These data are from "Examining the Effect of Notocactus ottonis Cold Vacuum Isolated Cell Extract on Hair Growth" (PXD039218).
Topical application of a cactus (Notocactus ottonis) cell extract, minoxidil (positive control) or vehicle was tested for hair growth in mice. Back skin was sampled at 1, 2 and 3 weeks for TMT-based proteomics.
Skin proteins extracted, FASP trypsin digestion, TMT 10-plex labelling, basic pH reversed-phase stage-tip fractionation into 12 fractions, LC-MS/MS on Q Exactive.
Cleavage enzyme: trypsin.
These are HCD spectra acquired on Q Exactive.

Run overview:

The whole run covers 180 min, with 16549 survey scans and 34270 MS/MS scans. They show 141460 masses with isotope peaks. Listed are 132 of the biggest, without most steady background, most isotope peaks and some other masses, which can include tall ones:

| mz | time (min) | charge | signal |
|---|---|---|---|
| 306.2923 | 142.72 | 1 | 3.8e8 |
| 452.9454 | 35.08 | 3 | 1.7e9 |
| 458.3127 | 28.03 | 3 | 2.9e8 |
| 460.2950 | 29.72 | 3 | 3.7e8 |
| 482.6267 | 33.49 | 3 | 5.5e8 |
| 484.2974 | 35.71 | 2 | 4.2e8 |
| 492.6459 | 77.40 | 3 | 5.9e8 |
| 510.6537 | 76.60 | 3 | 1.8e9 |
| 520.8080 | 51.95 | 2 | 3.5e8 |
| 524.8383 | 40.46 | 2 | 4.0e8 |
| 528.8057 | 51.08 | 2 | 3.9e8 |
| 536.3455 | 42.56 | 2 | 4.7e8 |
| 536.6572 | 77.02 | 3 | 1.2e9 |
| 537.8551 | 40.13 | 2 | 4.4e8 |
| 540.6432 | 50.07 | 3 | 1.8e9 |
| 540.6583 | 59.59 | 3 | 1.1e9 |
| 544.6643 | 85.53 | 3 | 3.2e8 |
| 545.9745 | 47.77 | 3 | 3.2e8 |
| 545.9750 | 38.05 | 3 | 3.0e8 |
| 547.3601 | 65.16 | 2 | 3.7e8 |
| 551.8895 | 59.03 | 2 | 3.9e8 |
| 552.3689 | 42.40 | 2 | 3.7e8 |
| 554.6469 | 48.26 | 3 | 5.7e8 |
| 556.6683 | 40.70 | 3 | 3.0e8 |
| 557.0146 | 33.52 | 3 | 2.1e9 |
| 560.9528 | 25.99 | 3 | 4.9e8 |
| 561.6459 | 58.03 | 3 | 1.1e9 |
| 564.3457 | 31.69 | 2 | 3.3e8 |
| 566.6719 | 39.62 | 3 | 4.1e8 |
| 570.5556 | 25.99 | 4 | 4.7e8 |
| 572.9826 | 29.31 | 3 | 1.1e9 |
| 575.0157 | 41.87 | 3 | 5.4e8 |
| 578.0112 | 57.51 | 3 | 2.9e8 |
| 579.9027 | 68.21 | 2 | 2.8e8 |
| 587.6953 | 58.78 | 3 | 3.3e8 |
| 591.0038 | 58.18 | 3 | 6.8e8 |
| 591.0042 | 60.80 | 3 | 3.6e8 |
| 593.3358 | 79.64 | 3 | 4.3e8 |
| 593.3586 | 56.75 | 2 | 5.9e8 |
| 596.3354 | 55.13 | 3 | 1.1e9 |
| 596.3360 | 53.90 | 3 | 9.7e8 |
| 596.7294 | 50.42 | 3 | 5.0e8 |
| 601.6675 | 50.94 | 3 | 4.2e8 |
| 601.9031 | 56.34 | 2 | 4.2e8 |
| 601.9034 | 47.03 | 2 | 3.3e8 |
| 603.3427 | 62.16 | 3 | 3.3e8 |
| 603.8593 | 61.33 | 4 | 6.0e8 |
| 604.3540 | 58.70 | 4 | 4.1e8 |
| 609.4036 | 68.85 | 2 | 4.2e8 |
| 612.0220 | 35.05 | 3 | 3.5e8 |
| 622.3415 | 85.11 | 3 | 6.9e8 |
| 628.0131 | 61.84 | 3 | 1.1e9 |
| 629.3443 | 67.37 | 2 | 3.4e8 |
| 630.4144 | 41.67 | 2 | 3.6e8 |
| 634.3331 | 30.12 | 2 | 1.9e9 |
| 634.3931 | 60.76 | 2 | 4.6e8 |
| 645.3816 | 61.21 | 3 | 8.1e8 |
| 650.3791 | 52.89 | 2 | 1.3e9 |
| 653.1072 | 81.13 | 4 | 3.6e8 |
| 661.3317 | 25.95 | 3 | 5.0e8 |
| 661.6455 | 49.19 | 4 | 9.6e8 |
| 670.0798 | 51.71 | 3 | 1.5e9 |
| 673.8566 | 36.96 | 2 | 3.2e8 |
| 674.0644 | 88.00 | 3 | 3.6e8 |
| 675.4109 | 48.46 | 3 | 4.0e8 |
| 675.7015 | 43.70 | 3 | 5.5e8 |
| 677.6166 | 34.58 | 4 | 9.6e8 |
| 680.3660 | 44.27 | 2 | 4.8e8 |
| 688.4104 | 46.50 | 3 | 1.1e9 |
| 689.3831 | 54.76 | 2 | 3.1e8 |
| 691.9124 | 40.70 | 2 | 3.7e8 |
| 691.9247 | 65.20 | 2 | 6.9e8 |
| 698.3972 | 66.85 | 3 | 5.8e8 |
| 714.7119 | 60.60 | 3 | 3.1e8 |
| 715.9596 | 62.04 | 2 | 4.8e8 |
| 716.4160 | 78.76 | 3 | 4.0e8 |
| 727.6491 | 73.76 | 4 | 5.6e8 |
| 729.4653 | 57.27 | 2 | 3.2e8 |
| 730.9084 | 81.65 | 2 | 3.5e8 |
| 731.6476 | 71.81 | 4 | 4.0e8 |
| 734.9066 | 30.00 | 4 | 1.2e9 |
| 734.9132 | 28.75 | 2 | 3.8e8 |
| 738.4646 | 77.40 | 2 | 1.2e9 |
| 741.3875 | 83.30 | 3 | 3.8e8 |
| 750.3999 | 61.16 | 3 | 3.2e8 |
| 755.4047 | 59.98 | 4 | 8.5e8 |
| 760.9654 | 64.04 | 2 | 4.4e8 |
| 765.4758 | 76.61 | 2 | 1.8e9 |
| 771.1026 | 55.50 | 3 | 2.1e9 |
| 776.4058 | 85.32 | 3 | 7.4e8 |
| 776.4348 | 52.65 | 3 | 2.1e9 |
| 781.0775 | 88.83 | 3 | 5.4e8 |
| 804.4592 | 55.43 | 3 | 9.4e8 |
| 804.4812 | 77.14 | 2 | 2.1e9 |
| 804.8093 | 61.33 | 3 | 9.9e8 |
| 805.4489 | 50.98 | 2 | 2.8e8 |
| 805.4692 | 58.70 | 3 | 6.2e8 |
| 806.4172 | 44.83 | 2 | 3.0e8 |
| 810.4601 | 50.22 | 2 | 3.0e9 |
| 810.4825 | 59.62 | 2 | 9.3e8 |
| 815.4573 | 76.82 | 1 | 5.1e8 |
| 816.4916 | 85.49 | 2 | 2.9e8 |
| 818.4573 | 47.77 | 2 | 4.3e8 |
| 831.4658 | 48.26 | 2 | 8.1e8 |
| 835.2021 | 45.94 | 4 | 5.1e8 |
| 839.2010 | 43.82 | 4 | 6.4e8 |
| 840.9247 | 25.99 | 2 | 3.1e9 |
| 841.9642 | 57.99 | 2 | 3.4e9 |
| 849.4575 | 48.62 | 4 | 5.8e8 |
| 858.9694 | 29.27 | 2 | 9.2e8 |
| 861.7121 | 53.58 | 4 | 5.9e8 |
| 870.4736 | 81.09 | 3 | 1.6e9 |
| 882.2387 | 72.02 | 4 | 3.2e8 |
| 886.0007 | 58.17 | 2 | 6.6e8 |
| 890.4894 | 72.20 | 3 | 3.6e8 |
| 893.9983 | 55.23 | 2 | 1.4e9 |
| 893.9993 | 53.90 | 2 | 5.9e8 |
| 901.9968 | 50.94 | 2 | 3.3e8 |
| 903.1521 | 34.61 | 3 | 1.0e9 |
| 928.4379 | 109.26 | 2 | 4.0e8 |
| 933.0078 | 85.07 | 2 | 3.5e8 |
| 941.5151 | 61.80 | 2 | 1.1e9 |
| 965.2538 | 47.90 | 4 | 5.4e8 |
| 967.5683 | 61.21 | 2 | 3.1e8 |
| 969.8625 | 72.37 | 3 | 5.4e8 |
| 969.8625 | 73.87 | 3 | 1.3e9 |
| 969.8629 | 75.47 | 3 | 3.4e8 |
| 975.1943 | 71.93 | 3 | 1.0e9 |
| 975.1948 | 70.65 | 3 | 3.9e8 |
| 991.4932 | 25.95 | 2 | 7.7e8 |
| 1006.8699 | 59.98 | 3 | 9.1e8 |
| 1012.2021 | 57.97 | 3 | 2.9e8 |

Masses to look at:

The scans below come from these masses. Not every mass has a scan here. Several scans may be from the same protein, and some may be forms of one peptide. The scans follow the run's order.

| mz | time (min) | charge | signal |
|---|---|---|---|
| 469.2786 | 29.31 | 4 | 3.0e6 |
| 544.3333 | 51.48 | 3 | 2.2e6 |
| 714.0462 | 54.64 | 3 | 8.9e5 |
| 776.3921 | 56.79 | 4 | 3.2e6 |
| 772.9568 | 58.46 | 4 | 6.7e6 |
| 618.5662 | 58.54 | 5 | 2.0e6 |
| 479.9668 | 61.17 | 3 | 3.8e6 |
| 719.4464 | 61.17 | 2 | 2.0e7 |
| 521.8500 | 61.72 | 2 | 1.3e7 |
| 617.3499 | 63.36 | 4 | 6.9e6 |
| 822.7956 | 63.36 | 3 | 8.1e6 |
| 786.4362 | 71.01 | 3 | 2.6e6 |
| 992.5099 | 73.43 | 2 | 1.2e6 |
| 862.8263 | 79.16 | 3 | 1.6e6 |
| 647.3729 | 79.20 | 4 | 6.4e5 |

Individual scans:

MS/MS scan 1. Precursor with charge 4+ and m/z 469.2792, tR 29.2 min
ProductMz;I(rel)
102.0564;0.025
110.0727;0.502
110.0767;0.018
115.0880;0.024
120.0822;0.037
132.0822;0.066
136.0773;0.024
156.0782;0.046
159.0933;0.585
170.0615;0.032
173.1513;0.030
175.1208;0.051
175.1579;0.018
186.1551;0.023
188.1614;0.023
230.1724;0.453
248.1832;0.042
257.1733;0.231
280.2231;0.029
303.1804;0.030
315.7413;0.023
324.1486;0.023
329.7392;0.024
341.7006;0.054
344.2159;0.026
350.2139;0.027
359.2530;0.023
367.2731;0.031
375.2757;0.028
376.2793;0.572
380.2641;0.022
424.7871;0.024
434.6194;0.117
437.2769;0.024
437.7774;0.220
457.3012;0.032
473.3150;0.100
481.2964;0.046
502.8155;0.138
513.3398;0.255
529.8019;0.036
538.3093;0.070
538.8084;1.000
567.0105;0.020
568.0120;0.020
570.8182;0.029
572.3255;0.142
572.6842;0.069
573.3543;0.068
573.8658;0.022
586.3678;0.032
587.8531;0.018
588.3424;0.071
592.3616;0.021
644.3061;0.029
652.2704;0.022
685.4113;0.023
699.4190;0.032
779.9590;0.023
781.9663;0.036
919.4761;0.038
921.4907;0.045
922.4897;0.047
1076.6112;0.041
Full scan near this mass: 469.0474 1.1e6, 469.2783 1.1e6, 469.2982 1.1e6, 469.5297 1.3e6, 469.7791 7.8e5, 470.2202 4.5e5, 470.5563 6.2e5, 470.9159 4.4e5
Assignments: {"b6 2+": 538.8084, "imm W": 159.0933, "y1": 376.2793, "imm H": 110.0727, "cleaved tag": 230.1724, "y2": 513.3398, "y2 2+": 257.1733, "b4 2+": 437.7774, "b7 2+": 588.3424, "y3-NH3 2+": 341.7006, "b5 2+": 481.2964, "b6": 1076.6112, "b6-H2O 2+": 529.8019, "y3": 699.4190, "y3 2+": 350.2139, "b2 2+": 329.7392, "int(WH)": 324.1486, "y1-NH3": 359.2530, "b3 2+": 380.2641}
Proposed peptide: (+229.16)-K(+229.16)ATDSDVWHK(+229.16) - 0.99
From: Titin (Ttn, A2ASS6, Mus musculus)

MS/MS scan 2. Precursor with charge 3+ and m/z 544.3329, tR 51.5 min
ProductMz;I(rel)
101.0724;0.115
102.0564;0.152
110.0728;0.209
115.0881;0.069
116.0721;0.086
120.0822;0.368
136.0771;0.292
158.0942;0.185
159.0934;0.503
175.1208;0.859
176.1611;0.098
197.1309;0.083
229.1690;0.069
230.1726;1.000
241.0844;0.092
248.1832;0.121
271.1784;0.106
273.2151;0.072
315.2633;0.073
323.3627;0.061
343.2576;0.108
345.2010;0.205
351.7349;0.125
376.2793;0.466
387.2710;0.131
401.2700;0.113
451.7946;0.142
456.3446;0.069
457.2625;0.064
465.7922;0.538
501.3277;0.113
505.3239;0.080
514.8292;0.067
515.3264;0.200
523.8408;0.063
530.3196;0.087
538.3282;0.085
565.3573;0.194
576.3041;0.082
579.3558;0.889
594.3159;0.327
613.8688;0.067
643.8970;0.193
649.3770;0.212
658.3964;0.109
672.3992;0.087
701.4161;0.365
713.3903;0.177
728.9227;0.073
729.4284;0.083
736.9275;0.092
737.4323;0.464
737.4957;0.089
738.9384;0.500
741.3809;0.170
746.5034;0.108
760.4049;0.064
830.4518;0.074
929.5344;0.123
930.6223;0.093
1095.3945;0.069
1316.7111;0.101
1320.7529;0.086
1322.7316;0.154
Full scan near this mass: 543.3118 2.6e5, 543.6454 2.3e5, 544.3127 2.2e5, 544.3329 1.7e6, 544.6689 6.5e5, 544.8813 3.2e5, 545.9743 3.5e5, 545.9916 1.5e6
Assignments: {"cleaved tag": 230.1726, "b6 2+": 579.3558, "y1": 175.1208, "b4 2+": 465.7922, "imm W": 159.0934, "y5": 701.4161, "b1": 345.2010, "b5 2+": 515.3264, "y8 2+": 643.8970, "y1-NH3": 158.0942, "imm E": 102.0564, "b2 2+": 351.7349, "y7": 929.5344, "imm Q": 101.0724, "b3 2+": 401.2700, "y2-NH3": 271.1784, "b7 2+": 672.3992, "parent-H2O 3+": 538.3282, "y3-NH3": 457.2625}
Proposed peptide: (+229.16)-DK(+229.16)VEVQWLR - 0.99
From: Titin (Ttn, A2ASS6, Mus musculus)

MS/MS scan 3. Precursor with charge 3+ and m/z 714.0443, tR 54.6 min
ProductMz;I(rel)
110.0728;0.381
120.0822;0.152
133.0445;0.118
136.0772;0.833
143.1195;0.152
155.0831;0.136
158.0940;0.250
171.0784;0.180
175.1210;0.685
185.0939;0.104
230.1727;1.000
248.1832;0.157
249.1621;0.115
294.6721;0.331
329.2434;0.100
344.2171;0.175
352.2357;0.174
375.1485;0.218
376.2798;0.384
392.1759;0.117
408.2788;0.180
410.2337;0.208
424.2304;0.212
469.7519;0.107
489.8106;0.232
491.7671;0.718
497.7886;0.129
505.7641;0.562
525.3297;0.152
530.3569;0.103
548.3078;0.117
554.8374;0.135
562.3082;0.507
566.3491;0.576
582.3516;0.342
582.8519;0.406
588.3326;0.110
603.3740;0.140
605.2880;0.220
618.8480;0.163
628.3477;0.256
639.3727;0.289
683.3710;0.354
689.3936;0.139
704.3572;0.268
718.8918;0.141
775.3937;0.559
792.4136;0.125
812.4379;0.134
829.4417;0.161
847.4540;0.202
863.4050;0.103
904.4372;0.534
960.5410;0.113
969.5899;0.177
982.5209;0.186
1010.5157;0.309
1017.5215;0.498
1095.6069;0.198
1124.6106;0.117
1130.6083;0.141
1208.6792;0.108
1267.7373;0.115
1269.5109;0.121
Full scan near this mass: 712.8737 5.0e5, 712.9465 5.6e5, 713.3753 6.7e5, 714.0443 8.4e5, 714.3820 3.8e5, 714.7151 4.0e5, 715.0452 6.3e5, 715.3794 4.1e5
Assignments: {"cleaved tag": 230.1727, "imm Y": 136.0772, "y1": 175.1210, "b7 2+": 505.7641, "y7": 775.3937, "y8": 904.4372, "b8 2+": 562.3082, "y9": 1017.5215, "b10 2+": 683.3710, "b3 2+": 294.6721, "b7": 1010.5157, "y6": 704.3572, "y1-NH3": 158.0940, "y5": 605.2880, "y3-NH3": 375.1485, "b6 2+": 424.2304, "b6": 847.4540, "a7": 982.5209, "b9 2+": 618.8480, "b6-H2O": 829.4417, "b11 2+": 718.8918, "y10": 1130.6083, "imm C(cam)": 133.0445, "y3": 392.1759, "b3": 588.3326}
Proposed peptide: (+229.16)-RSDTGTYIIEAVNVC(+57.02)GR - 0.99
From: Titin (Ttn, A2ASS6, Mus musculus)

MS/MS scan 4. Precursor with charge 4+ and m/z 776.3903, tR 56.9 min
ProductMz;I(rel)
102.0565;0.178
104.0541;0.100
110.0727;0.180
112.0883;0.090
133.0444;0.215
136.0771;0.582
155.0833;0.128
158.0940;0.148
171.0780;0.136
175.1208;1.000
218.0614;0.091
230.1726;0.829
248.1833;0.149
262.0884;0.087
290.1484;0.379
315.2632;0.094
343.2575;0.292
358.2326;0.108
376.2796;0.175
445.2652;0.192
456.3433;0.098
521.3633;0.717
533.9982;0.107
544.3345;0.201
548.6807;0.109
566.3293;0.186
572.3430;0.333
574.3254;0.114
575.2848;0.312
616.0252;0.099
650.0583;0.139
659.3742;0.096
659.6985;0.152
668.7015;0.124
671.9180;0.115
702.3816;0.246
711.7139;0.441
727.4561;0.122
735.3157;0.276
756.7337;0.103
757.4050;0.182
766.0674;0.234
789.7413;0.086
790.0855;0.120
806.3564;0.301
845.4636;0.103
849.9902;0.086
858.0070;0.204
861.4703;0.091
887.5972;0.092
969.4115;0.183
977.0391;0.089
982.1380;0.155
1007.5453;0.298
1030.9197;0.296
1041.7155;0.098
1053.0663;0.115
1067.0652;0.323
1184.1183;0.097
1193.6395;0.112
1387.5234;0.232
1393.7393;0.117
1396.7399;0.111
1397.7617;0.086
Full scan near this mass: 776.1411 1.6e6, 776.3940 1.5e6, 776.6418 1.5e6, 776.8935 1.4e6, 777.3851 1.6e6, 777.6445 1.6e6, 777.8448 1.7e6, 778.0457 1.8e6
Assignments: {"y1": 175.1208, "cleaved tag": 230.1726, "b5 2+": 521.3633, "imm Y": 136.0771, "b13 3+": 711.7139, "y2": 290.1484, "b10 3+": 572.3430, "b13 2+": 1067.0652, "y5": 575.2848, "y7": 806.3564, "y16 2+": 1030.9197, "b1": 343.2575, "y6": 735.3157, "b14 3+": 766.0674, "y11": 1387.5234, "imm C(cam)": 133.0444, "b10 2+": 858.0070, "y8": 969.4115, "imm E": 102.0565, "y1-NH3": 158.0940, "b12 3+": 668.7015, "b8-NH3 2+": 727.4561, "b9 3+": 533.9982, "b2": 456.3433, "b5": 1041.7155, "b15 2+": 1184.1183, "a1": 315.2632, "int(C(+57.02)G)": 218.0614, "imm R-NH3": 112.0883, "b15 3+": 789.7413}
Proposed peptide: (+229.16)-LIIK(+229.16)DC(+57.02)RLEDEC(+57.02)EYAC(+57.02)GVEDR at M+1 - 0.99
From: Titin (Ttn, A2ASS6, Mus musculus)

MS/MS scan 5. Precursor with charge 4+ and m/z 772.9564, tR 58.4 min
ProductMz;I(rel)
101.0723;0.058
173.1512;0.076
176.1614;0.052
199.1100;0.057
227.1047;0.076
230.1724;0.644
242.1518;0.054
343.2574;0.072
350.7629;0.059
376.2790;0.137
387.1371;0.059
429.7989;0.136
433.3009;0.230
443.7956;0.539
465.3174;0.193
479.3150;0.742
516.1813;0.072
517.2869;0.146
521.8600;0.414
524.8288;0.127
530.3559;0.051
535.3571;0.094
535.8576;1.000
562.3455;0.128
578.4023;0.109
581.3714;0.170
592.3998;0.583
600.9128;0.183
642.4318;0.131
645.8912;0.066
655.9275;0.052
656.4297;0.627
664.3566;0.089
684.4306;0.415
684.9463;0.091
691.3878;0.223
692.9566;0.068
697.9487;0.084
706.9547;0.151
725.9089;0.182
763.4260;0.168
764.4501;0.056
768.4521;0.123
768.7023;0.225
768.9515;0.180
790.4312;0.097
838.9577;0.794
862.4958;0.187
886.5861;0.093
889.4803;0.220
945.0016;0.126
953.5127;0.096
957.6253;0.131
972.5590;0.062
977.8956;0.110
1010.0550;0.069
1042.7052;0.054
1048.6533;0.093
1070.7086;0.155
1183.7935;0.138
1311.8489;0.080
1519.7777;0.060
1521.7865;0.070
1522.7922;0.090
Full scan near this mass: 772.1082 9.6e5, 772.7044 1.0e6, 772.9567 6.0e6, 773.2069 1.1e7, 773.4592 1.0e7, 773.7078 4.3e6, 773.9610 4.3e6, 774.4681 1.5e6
Assignments: {"b6 2+": 535.8576, "y10 2+": 838.9577, "b5 2+": 479.3150, "cleaved tag": 230.1724, "b8 2+": 656.4297, "b7 2+": 592.3998, "b4 2+": 443.7956, "y2": 433.3009, "parent-NH3 4+": 768.7023, "y4": 691.3878, "y11 2+": 889.4803, "y8 2+": 725.9089, "parent-NH3 4+ isotope": 768.9515, "y6 2+": 581.3714, "b6": 1070.7086, "b9 2+": 706.9547, "b7": 1183.7935, "y1": 376.2790, "b5": 957.6253, "y3": 562.3455, "y5 2+": 524.8288, "y12-NH3 2+": 945.0016, "parent-H2O 4+": 768.4521, "y9 2+": 790.4312, "y12 2+": 953.5127, "b4": 886.5861, "y5": 1048.6533, "b9-H2O 2+": 697.9487, "b8": 1311.8489, "int(PE)": 227.1047, "int(PEC(+57.02)E)": 516.1813, "b1": 343.2574, "y13 2+": 1010.0550, "y7 2+": 645.8912, "int(PEC(+57.02))": 387.1371, "b2 2+": 350.7629, "imm Q": 101.0723, "int(TP)": 199.1100, "int(LQ)": 242.1518, "a6": 1042.7052}
Proposed peptide: (+229.16)-LK(+229.16)GEALLQTPEC(+57.02)EIK(+229.16)EEGK(+229.16) - 0.99
From: Titin (Ttn, A2ASS6, Mus musculus)

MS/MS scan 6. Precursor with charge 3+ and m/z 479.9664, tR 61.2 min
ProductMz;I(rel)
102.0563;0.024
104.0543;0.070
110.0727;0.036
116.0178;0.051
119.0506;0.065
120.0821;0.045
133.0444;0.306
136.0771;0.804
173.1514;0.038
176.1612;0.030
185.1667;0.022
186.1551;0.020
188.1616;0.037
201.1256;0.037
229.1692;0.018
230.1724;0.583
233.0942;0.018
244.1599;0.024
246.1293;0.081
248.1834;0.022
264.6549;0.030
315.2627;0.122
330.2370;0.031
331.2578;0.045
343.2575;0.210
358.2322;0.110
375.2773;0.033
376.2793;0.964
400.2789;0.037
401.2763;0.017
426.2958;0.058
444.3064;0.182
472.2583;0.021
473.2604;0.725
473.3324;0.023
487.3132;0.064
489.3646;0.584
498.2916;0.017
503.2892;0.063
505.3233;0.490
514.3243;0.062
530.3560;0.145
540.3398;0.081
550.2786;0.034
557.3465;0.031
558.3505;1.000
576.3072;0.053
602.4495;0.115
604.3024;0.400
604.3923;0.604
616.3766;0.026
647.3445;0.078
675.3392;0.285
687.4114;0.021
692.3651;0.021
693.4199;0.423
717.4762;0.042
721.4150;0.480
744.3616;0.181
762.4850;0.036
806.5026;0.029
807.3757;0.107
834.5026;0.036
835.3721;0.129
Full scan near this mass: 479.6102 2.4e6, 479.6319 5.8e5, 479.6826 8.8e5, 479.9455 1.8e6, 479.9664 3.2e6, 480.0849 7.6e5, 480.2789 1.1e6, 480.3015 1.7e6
Assignments: {"b3": 558.3505, "y1": 376.2793, "imm Y": 136.0771, "y3": 604.3923, "cleaved tag": 230.1724, "y2": 505.3233, "b4": 721.4150, "a4": 693.4199, "b1": 343.2575, "b2": 444.3064, "a3": 530.3560, "a1": 315.2627, "b3-H2O": 540.3398, "y2-H2O": 487.3132, "b2-H2O": 426.2958, "y4": 717.4762, "b5": 834.5026, "a5": 806.5026, "imm E": 102.0563, "y2-H2O 2+": 244.1599}
Proposed peptide: (+229.16)-ITNYIVEK(+229.16) - 0.99
From: Titin (Ttn, A2ASS6, Mus musculus)

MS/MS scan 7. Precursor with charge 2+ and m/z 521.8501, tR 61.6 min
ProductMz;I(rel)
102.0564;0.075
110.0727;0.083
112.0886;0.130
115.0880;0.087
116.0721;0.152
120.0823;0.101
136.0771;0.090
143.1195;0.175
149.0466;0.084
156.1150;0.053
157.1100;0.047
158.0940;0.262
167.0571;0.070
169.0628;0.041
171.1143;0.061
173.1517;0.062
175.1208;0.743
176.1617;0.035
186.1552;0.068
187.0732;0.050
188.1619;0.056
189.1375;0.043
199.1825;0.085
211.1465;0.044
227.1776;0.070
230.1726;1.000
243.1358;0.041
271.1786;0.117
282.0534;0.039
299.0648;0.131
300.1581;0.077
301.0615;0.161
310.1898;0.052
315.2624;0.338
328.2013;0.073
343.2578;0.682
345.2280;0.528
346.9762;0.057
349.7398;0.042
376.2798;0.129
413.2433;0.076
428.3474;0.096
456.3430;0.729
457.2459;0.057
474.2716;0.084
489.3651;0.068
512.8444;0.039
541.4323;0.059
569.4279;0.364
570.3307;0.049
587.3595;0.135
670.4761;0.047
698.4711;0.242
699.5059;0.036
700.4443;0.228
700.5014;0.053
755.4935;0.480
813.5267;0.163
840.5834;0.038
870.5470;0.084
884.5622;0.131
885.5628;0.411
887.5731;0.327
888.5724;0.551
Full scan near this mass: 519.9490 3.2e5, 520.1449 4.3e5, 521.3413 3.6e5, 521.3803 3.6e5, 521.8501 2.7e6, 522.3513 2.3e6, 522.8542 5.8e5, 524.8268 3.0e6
Assignments: {"cleaved tag": 230.1726, "y1": 175.1208, "b2": 456.3430, "b1": 343.2578, "y3": 345.2280, "b5": 755.4935, "b3": 569.4279, "a1": 315.2624, "y1-NH3": 158.0940, "b4": 698.4711, "y6": 700.4443, "int(GI-CO)": 143.1195, "y5": 587.3595, "imm R-NH3": 112.0886, "y2-NH3": 271.1786, "a2": 428.3474, "int(II-CO)": 199.1825, "y4": 474.2716, "int(IEG)": 300.1581, "int(IIEG)": 413.2433, "imm E": 102.0564, "y3-NH3": 328.2013, "int(II)": 227.1776, "int(GI)": 171.1143, "a3": 541.4323, "y4-NH3": 457.2459, "int(EG)": 187.0732, "y5-NH3": 570.3307, "a4": 670.4761, "y1-H2O": 157.1100, "int(IE)": 243.1358, "int(EG-H2O)": 169.0628, "parent-H2O 2+": 512.8444}
Proposed peptide: (+229.16)-LIIEGIR - 0.98
From: Titin (Ttn, A2ASS6, Mus musculus) (or a close relative)

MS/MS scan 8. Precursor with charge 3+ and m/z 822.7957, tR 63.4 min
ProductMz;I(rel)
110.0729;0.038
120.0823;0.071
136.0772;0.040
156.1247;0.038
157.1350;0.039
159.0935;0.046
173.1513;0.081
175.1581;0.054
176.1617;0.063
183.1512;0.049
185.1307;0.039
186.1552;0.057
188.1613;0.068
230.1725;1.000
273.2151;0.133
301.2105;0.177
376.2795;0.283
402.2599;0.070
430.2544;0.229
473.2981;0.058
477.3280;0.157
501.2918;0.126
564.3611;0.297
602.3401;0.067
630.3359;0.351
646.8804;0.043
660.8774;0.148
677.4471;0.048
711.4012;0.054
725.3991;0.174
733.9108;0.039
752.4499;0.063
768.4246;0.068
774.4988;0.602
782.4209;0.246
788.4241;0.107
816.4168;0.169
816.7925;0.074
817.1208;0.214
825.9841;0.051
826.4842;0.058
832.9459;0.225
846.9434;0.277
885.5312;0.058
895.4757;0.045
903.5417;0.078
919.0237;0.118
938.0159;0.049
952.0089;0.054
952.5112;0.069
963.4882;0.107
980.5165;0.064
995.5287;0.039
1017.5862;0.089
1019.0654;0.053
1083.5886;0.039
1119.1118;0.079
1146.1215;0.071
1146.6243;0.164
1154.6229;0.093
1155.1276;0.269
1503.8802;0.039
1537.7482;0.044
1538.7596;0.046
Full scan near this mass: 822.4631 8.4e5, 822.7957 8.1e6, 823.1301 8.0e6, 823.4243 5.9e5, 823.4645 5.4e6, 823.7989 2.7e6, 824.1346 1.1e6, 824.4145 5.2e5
Assignments: {"cleaved tag": 230.1725, "y5": 774.4988, "b4": 630.3359, "y3": 564.3611, "y1": 376.2795, "b10 2+": 846.9434, "b9 2+": 782.4209, "b2": 430.2544, "parent-NH3 3+": 817.1208, "b1": 301.2105, "b8 2+": 725.3991, "b5": 816.4168, "y8": 1146.6243, "y2": 477.3280, "b7 2+": 660.8774, "a1": 273.2151, "b3": 501.2918, "y11 2+": 919.0237, "a5": 788.4241, "b6": 963.4882, "y7": 1017.5862, "y6": 903.5417, "parent-H2O 3+": 816.7925, "imm F": 120.0823, "a2": 402.2599, "b12 2+ isotope": 952.5112, "a4": 602.3401, "y9 2+": 752.4499, "a3": 473.2981, "y10 2+ isotope": 826.4842, "y6-H2O": 885.5312, "b12 2+": 952.0089, "y13 2+": 1019.0654, "y10 2+": 825.9841, "y4": 677.4471, "imm W": 159.0935, "b11 2+": 895.4757, "y9": 1503.8802, "y14 2+": 1083.5886, "b13 2+": 995.5287}
Proposed peptide: (+229.16)-AEAEWFK(+229.16)ENEPLSTK(+229.16) - 0.99
From: Titin (Ttn, A2ASS6, Mus musculus)

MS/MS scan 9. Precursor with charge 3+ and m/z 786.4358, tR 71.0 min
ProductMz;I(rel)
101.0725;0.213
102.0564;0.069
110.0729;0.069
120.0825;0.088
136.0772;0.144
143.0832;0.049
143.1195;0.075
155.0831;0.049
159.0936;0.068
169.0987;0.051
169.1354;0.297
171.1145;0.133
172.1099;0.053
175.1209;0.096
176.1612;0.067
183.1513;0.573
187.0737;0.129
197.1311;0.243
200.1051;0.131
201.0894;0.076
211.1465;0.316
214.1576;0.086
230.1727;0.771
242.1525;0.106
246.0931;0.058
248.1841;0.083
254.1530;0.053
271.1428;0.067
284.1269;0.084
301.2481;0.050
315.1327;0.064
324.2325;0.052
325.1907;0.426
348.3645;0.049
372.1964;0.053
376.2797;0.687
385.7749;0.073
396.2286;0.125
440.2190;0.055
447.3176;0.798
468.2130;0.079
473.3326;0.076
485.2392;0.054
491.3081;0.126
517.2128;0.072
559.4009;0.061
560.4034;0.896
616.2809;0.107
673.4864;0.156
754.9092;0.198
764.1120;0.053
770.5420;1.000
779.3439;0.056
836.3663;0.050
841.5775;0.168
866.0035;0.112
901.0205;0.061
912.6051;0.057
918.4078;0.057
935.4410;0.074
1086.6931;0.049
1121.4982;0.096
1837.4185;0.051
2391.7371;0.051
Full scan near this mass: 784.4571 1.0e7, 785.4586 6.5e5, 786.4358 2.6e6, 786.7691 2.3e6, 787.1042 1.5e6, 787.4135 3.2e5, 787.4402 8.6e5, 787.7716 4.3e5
Assignments: {"y5": 770.5420, "y3": 560.4034, "y2": 447.3176, "cleaved tag": 230.1727, "y1": 376.2797, "int(PI-CO)": 183.1513, "int(PVQ)": 325.1907, "int(PI)": 211.1465, "int(PV-CO)": 169.1354, "int(PV)": 197.1311, "imm Q": 101.0725, "y6": 841.5775, "y4": 673.4864, "imm Y": 136.0772, "b2": 171.1145, "int(QA)": 200.1051, "int(GE)": 187.0737, "int(PVQA)": 396.2286, "b6": 616.2809, "b3": 242.1525, "b11": 1121.4982, "a3": 214.1576, "int(GEP)": 284.1269, "b5-NH3": 468.2130, "int(AE)": 201.0894, "a2": 143.1195, "b9": 935.4410, "y5 2+": 385.7749, "imm E": 102.0564, "int(QAA)": 271.1428, "int(AEN)": 315.1327, "int(NM)": 246.0931, "b9-NH3": 918.4078, "y7": 912.6051, "b7": 779.3439, "b5": 485.2392, "int(QA-CO)": 172.1099, "int(PII)": 324.2325, "int(AP)": 169.0987, "b8": 836.3663, "int(AA)": 143.0832}
Proposed peptide: VAAENMYGVGEPVQAAPIIAK(+229.16) - 0.99
From: Titin (Ttn, A2ASS6, Mus musculus)

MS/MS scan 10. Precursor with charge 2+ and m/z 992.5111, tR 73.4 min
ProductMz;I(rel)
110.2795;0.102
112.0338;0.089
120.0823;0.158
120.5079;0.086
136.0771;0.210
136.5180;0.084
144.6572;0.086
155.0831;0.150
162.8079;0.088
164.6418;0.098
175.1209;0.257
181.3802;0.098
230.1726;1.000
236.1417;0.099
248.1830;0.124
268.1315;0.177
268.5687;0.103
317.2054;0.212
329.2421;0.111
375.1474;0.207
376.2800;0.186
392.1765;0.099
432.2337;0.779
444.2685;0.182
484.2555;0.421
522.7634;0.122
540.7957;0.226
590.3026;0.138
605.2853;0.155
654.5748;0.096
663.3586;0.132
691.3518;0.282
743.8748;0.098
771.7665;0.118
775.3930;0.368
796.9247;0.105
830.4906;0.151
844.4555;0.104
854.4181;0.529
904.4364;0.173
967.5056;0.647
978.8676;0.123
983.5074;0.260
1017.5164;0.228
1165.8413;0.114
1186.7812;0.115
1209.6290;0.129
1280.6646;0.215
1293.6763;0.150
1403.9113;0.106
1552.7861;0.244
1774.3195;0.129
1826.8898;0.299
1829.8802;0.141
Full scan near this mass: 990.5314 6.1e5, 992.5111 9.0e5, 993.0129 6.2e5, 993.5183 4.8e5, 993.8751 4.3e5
Compared with scan 3, the neutral mass is about 156.10 Da lighter. Shared peaks include that scan's y1, y3, y5, y7, y8 and y9. Moved by the same mass: scan 3's b3 to 432.2337 (b2 here), b6 to 691.3518 (b5 here), b7 to 854.4181 (b6 here).
Assignments: {"cleaved tag": 230.1726, "b2": 432.2337, "b7": 967.5056, "b6": 854.4181, "y7": 775.3930, "b5": 691.3518, "parent-H2O 2+": 983.5074, "y1": 175.1209, "y14": 1552.7861, "y9": 1017.5164, "b10": 1280.6646, "b1": 317.2054, "imm Y": 136.0771, "y3-NH3": 375.1474, "y8": 904.4364, "y5": 605.2853, "y11": 1293.6763, "b4": 590.3026, "a5": 663.3586, "b9": 1209.6290, "y3": 392.1765}
Proposed peptide: (+229.16)-SDTGTYIIEAVNVC(+57.02)GR - 0.99
From: Titin (Ttn, A2ASS6, Mus musculus)

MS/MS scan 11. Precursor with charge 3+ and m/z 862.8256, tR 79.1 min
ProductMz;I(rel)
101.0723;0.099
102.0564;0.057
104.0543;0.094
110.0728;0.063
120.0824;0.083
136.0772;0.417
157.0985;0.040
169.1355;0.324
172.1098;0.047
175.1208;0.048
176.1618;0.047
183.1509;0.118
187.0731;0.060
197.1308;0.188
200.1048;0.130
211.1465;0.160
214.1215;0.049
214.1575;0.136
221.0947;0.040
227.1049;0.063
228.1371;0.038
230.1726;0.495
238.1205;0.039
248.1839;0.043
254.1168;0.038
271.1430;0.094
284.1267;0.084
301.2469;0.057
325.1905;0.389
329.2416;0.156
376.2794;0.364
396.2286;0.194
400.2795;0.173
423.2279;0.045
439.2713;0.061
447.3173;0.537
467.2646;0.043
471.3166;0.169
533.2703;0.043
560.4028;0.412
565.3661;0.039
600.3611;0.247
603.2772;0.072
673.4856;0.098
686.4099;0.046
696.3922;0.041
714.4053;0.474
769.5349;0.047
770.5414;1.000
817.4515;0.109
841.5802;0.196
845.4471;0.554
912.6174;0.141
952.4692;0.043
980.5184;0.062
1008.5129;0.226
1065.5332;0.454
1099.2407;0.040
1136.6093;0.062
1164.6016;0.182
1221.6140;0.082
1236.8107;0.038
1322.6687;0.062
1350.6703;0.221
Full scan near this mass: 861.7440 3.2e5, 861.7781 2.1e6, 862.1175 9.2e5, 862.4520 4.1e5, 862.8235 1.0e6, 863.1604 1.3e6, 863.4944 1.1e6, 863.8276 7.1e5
Compared with scan 9, this peptide measures about 229.17 Da heavier. Recurring here: scan 9's y1, y2, y3, y4, y5, y6 and y7. Shifted by that mass: scan 9's b2 to 400.2795, b3 to 471.3166, b5 to 714.4053, b6 to 845.4471, b7 to 1008.5129.
Assignments: {"y5": 770.5414, "b6": 845.4471, "y2": 447.3173, "cleaved tag": 230.1726, "b5": 714.4053, "b8": 1065.5332, "imm Y": 136.0772, "y3": 560.4028, "int(PVQ)": 325.1905, "y1": 376.2794, "int(PV-CO)": 169.1355, "b4": 600.3611, "b7": 1008.5129, "b11": 1350.6703, "y6": 841.5802, "int(PVQA)": 396.2286, "int(PV)": 197.1308, "b9": 1164.6016, "b2": 400.2795, "b3": 471.3166, "int(PI)": 211.1465, "b1": 329.2416, "y7": 912.6174, "int(QA)": 200.1048, "int(PI-CO)": 183.1509, "a6": 817.4515, "imm Q": 101.0723, "y4": 673.4856, "imm M": 104.0543, "int(QAA)": 271.1430, "int(GEP)": 284.1267, "int(EP)": 227.1049, "a11": 1322.6687, "a9": 1136.6093, "a7": 980.5184, "int(GE)": 187.0731, "a1": 301.2469, "imm E": 102.0564, "int(GVG)": 214.1215, "int(QA-CO)": 172.1098, "a5": 686.4099, "int(PVQAA)": 467.2646, "b5-H2O": 696.3922, "int(YG)": 221.0947, "int(GV)": 157.0985, "int(VQ)": 228.1371, "y10": 1236.8107}
Proposed peptide: (+229.16)-VAAENMYGVGEPVQAAPIIAK(+229.16) - 0.99
From: Titin (Ttn, A2ASS6, Mus musculus)

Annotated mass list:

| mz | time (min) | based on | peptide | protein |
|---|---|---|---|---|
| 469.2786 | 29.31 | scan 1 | (+229.16)-K(+229.16)ATDSDVWHK(+229.16) | Ttn |
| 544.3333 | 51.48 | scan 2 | (+229.16)-DK(+229.16)VEVQWLR | Ttn |
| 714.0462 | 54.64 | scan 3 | (+229.16)-RSDTGTYIIEAVNVC(+57.02)GR | Ttn |
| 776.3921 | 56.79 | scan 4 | (+229.16)-LIIK(+229.16)DC(+57.02)RLEDEC(+57.02)EYAC(+57.02)GVEDR at M+1 | Ttn |
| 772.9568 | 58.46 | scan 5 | (+229.16)-LK(+229.16)GEALLQTPEC(+57.02)EIK(+229.16)EEGK(+229.16) | Ttn |
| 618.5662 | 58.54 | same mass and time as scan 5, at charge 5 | (+229.16)-LK(+229.16)GEALLQTPEC(+57.02)EIK(+229.16)EEGK(+229.16) | Ttn |
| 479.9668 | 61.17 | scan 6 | (+229.16)-ITNYIVEK(+229.16) | Ttn |
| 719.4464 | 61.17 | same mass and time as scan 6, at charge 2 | (+229.16)-ITNYIVEK(+229.16) | Ttn |
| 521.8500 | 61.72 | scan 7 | (+229.16)-LIIEGIR | Ttn (or a close relative) |
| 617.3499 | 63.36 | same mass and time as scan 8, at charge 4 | (+229.16)-AEAEWFK(+229.16)ENEPLSTK(+229.16) | Ttn |
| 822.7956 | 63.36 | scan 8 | (+229.16)-AEAEWFK(+229.16)ENEPLSTK(+229.16) | Ttn |
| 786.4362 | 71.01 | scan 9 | VAAENMYGVGEPVQAAPIIAK(+229.16) | Ttn |
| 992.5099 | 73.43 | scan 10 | (+229.16)-SDTGTYIIEAVNVC(+57.02)GR | Ttn |
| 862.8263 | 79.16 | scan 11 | (+229.16)-VAAENMYGVGEPVQAAPIIAK(+229.16) | Ttn |
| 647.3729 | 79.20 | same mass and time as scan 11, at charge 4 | (+229.16)-VAAENMYGVGEPVQAAPIIAK(+229.16) | Ttn |

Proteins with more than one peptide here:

- Scans 1, 2, 3, 4, 5, 6, 7, 8, 9, 10 and 11: 10 peptides of Titin (Ttn, A2ASS6, Mus musculus). These scans cover residues 13711-13717, 13930-13948, 14668-14688, 14727-14735, 14818-14832, 15544-15560, 15612-15621, 15646-15666 and 15904-15911 of its 35213 residues. 1 of the peptides could also come from a close relative.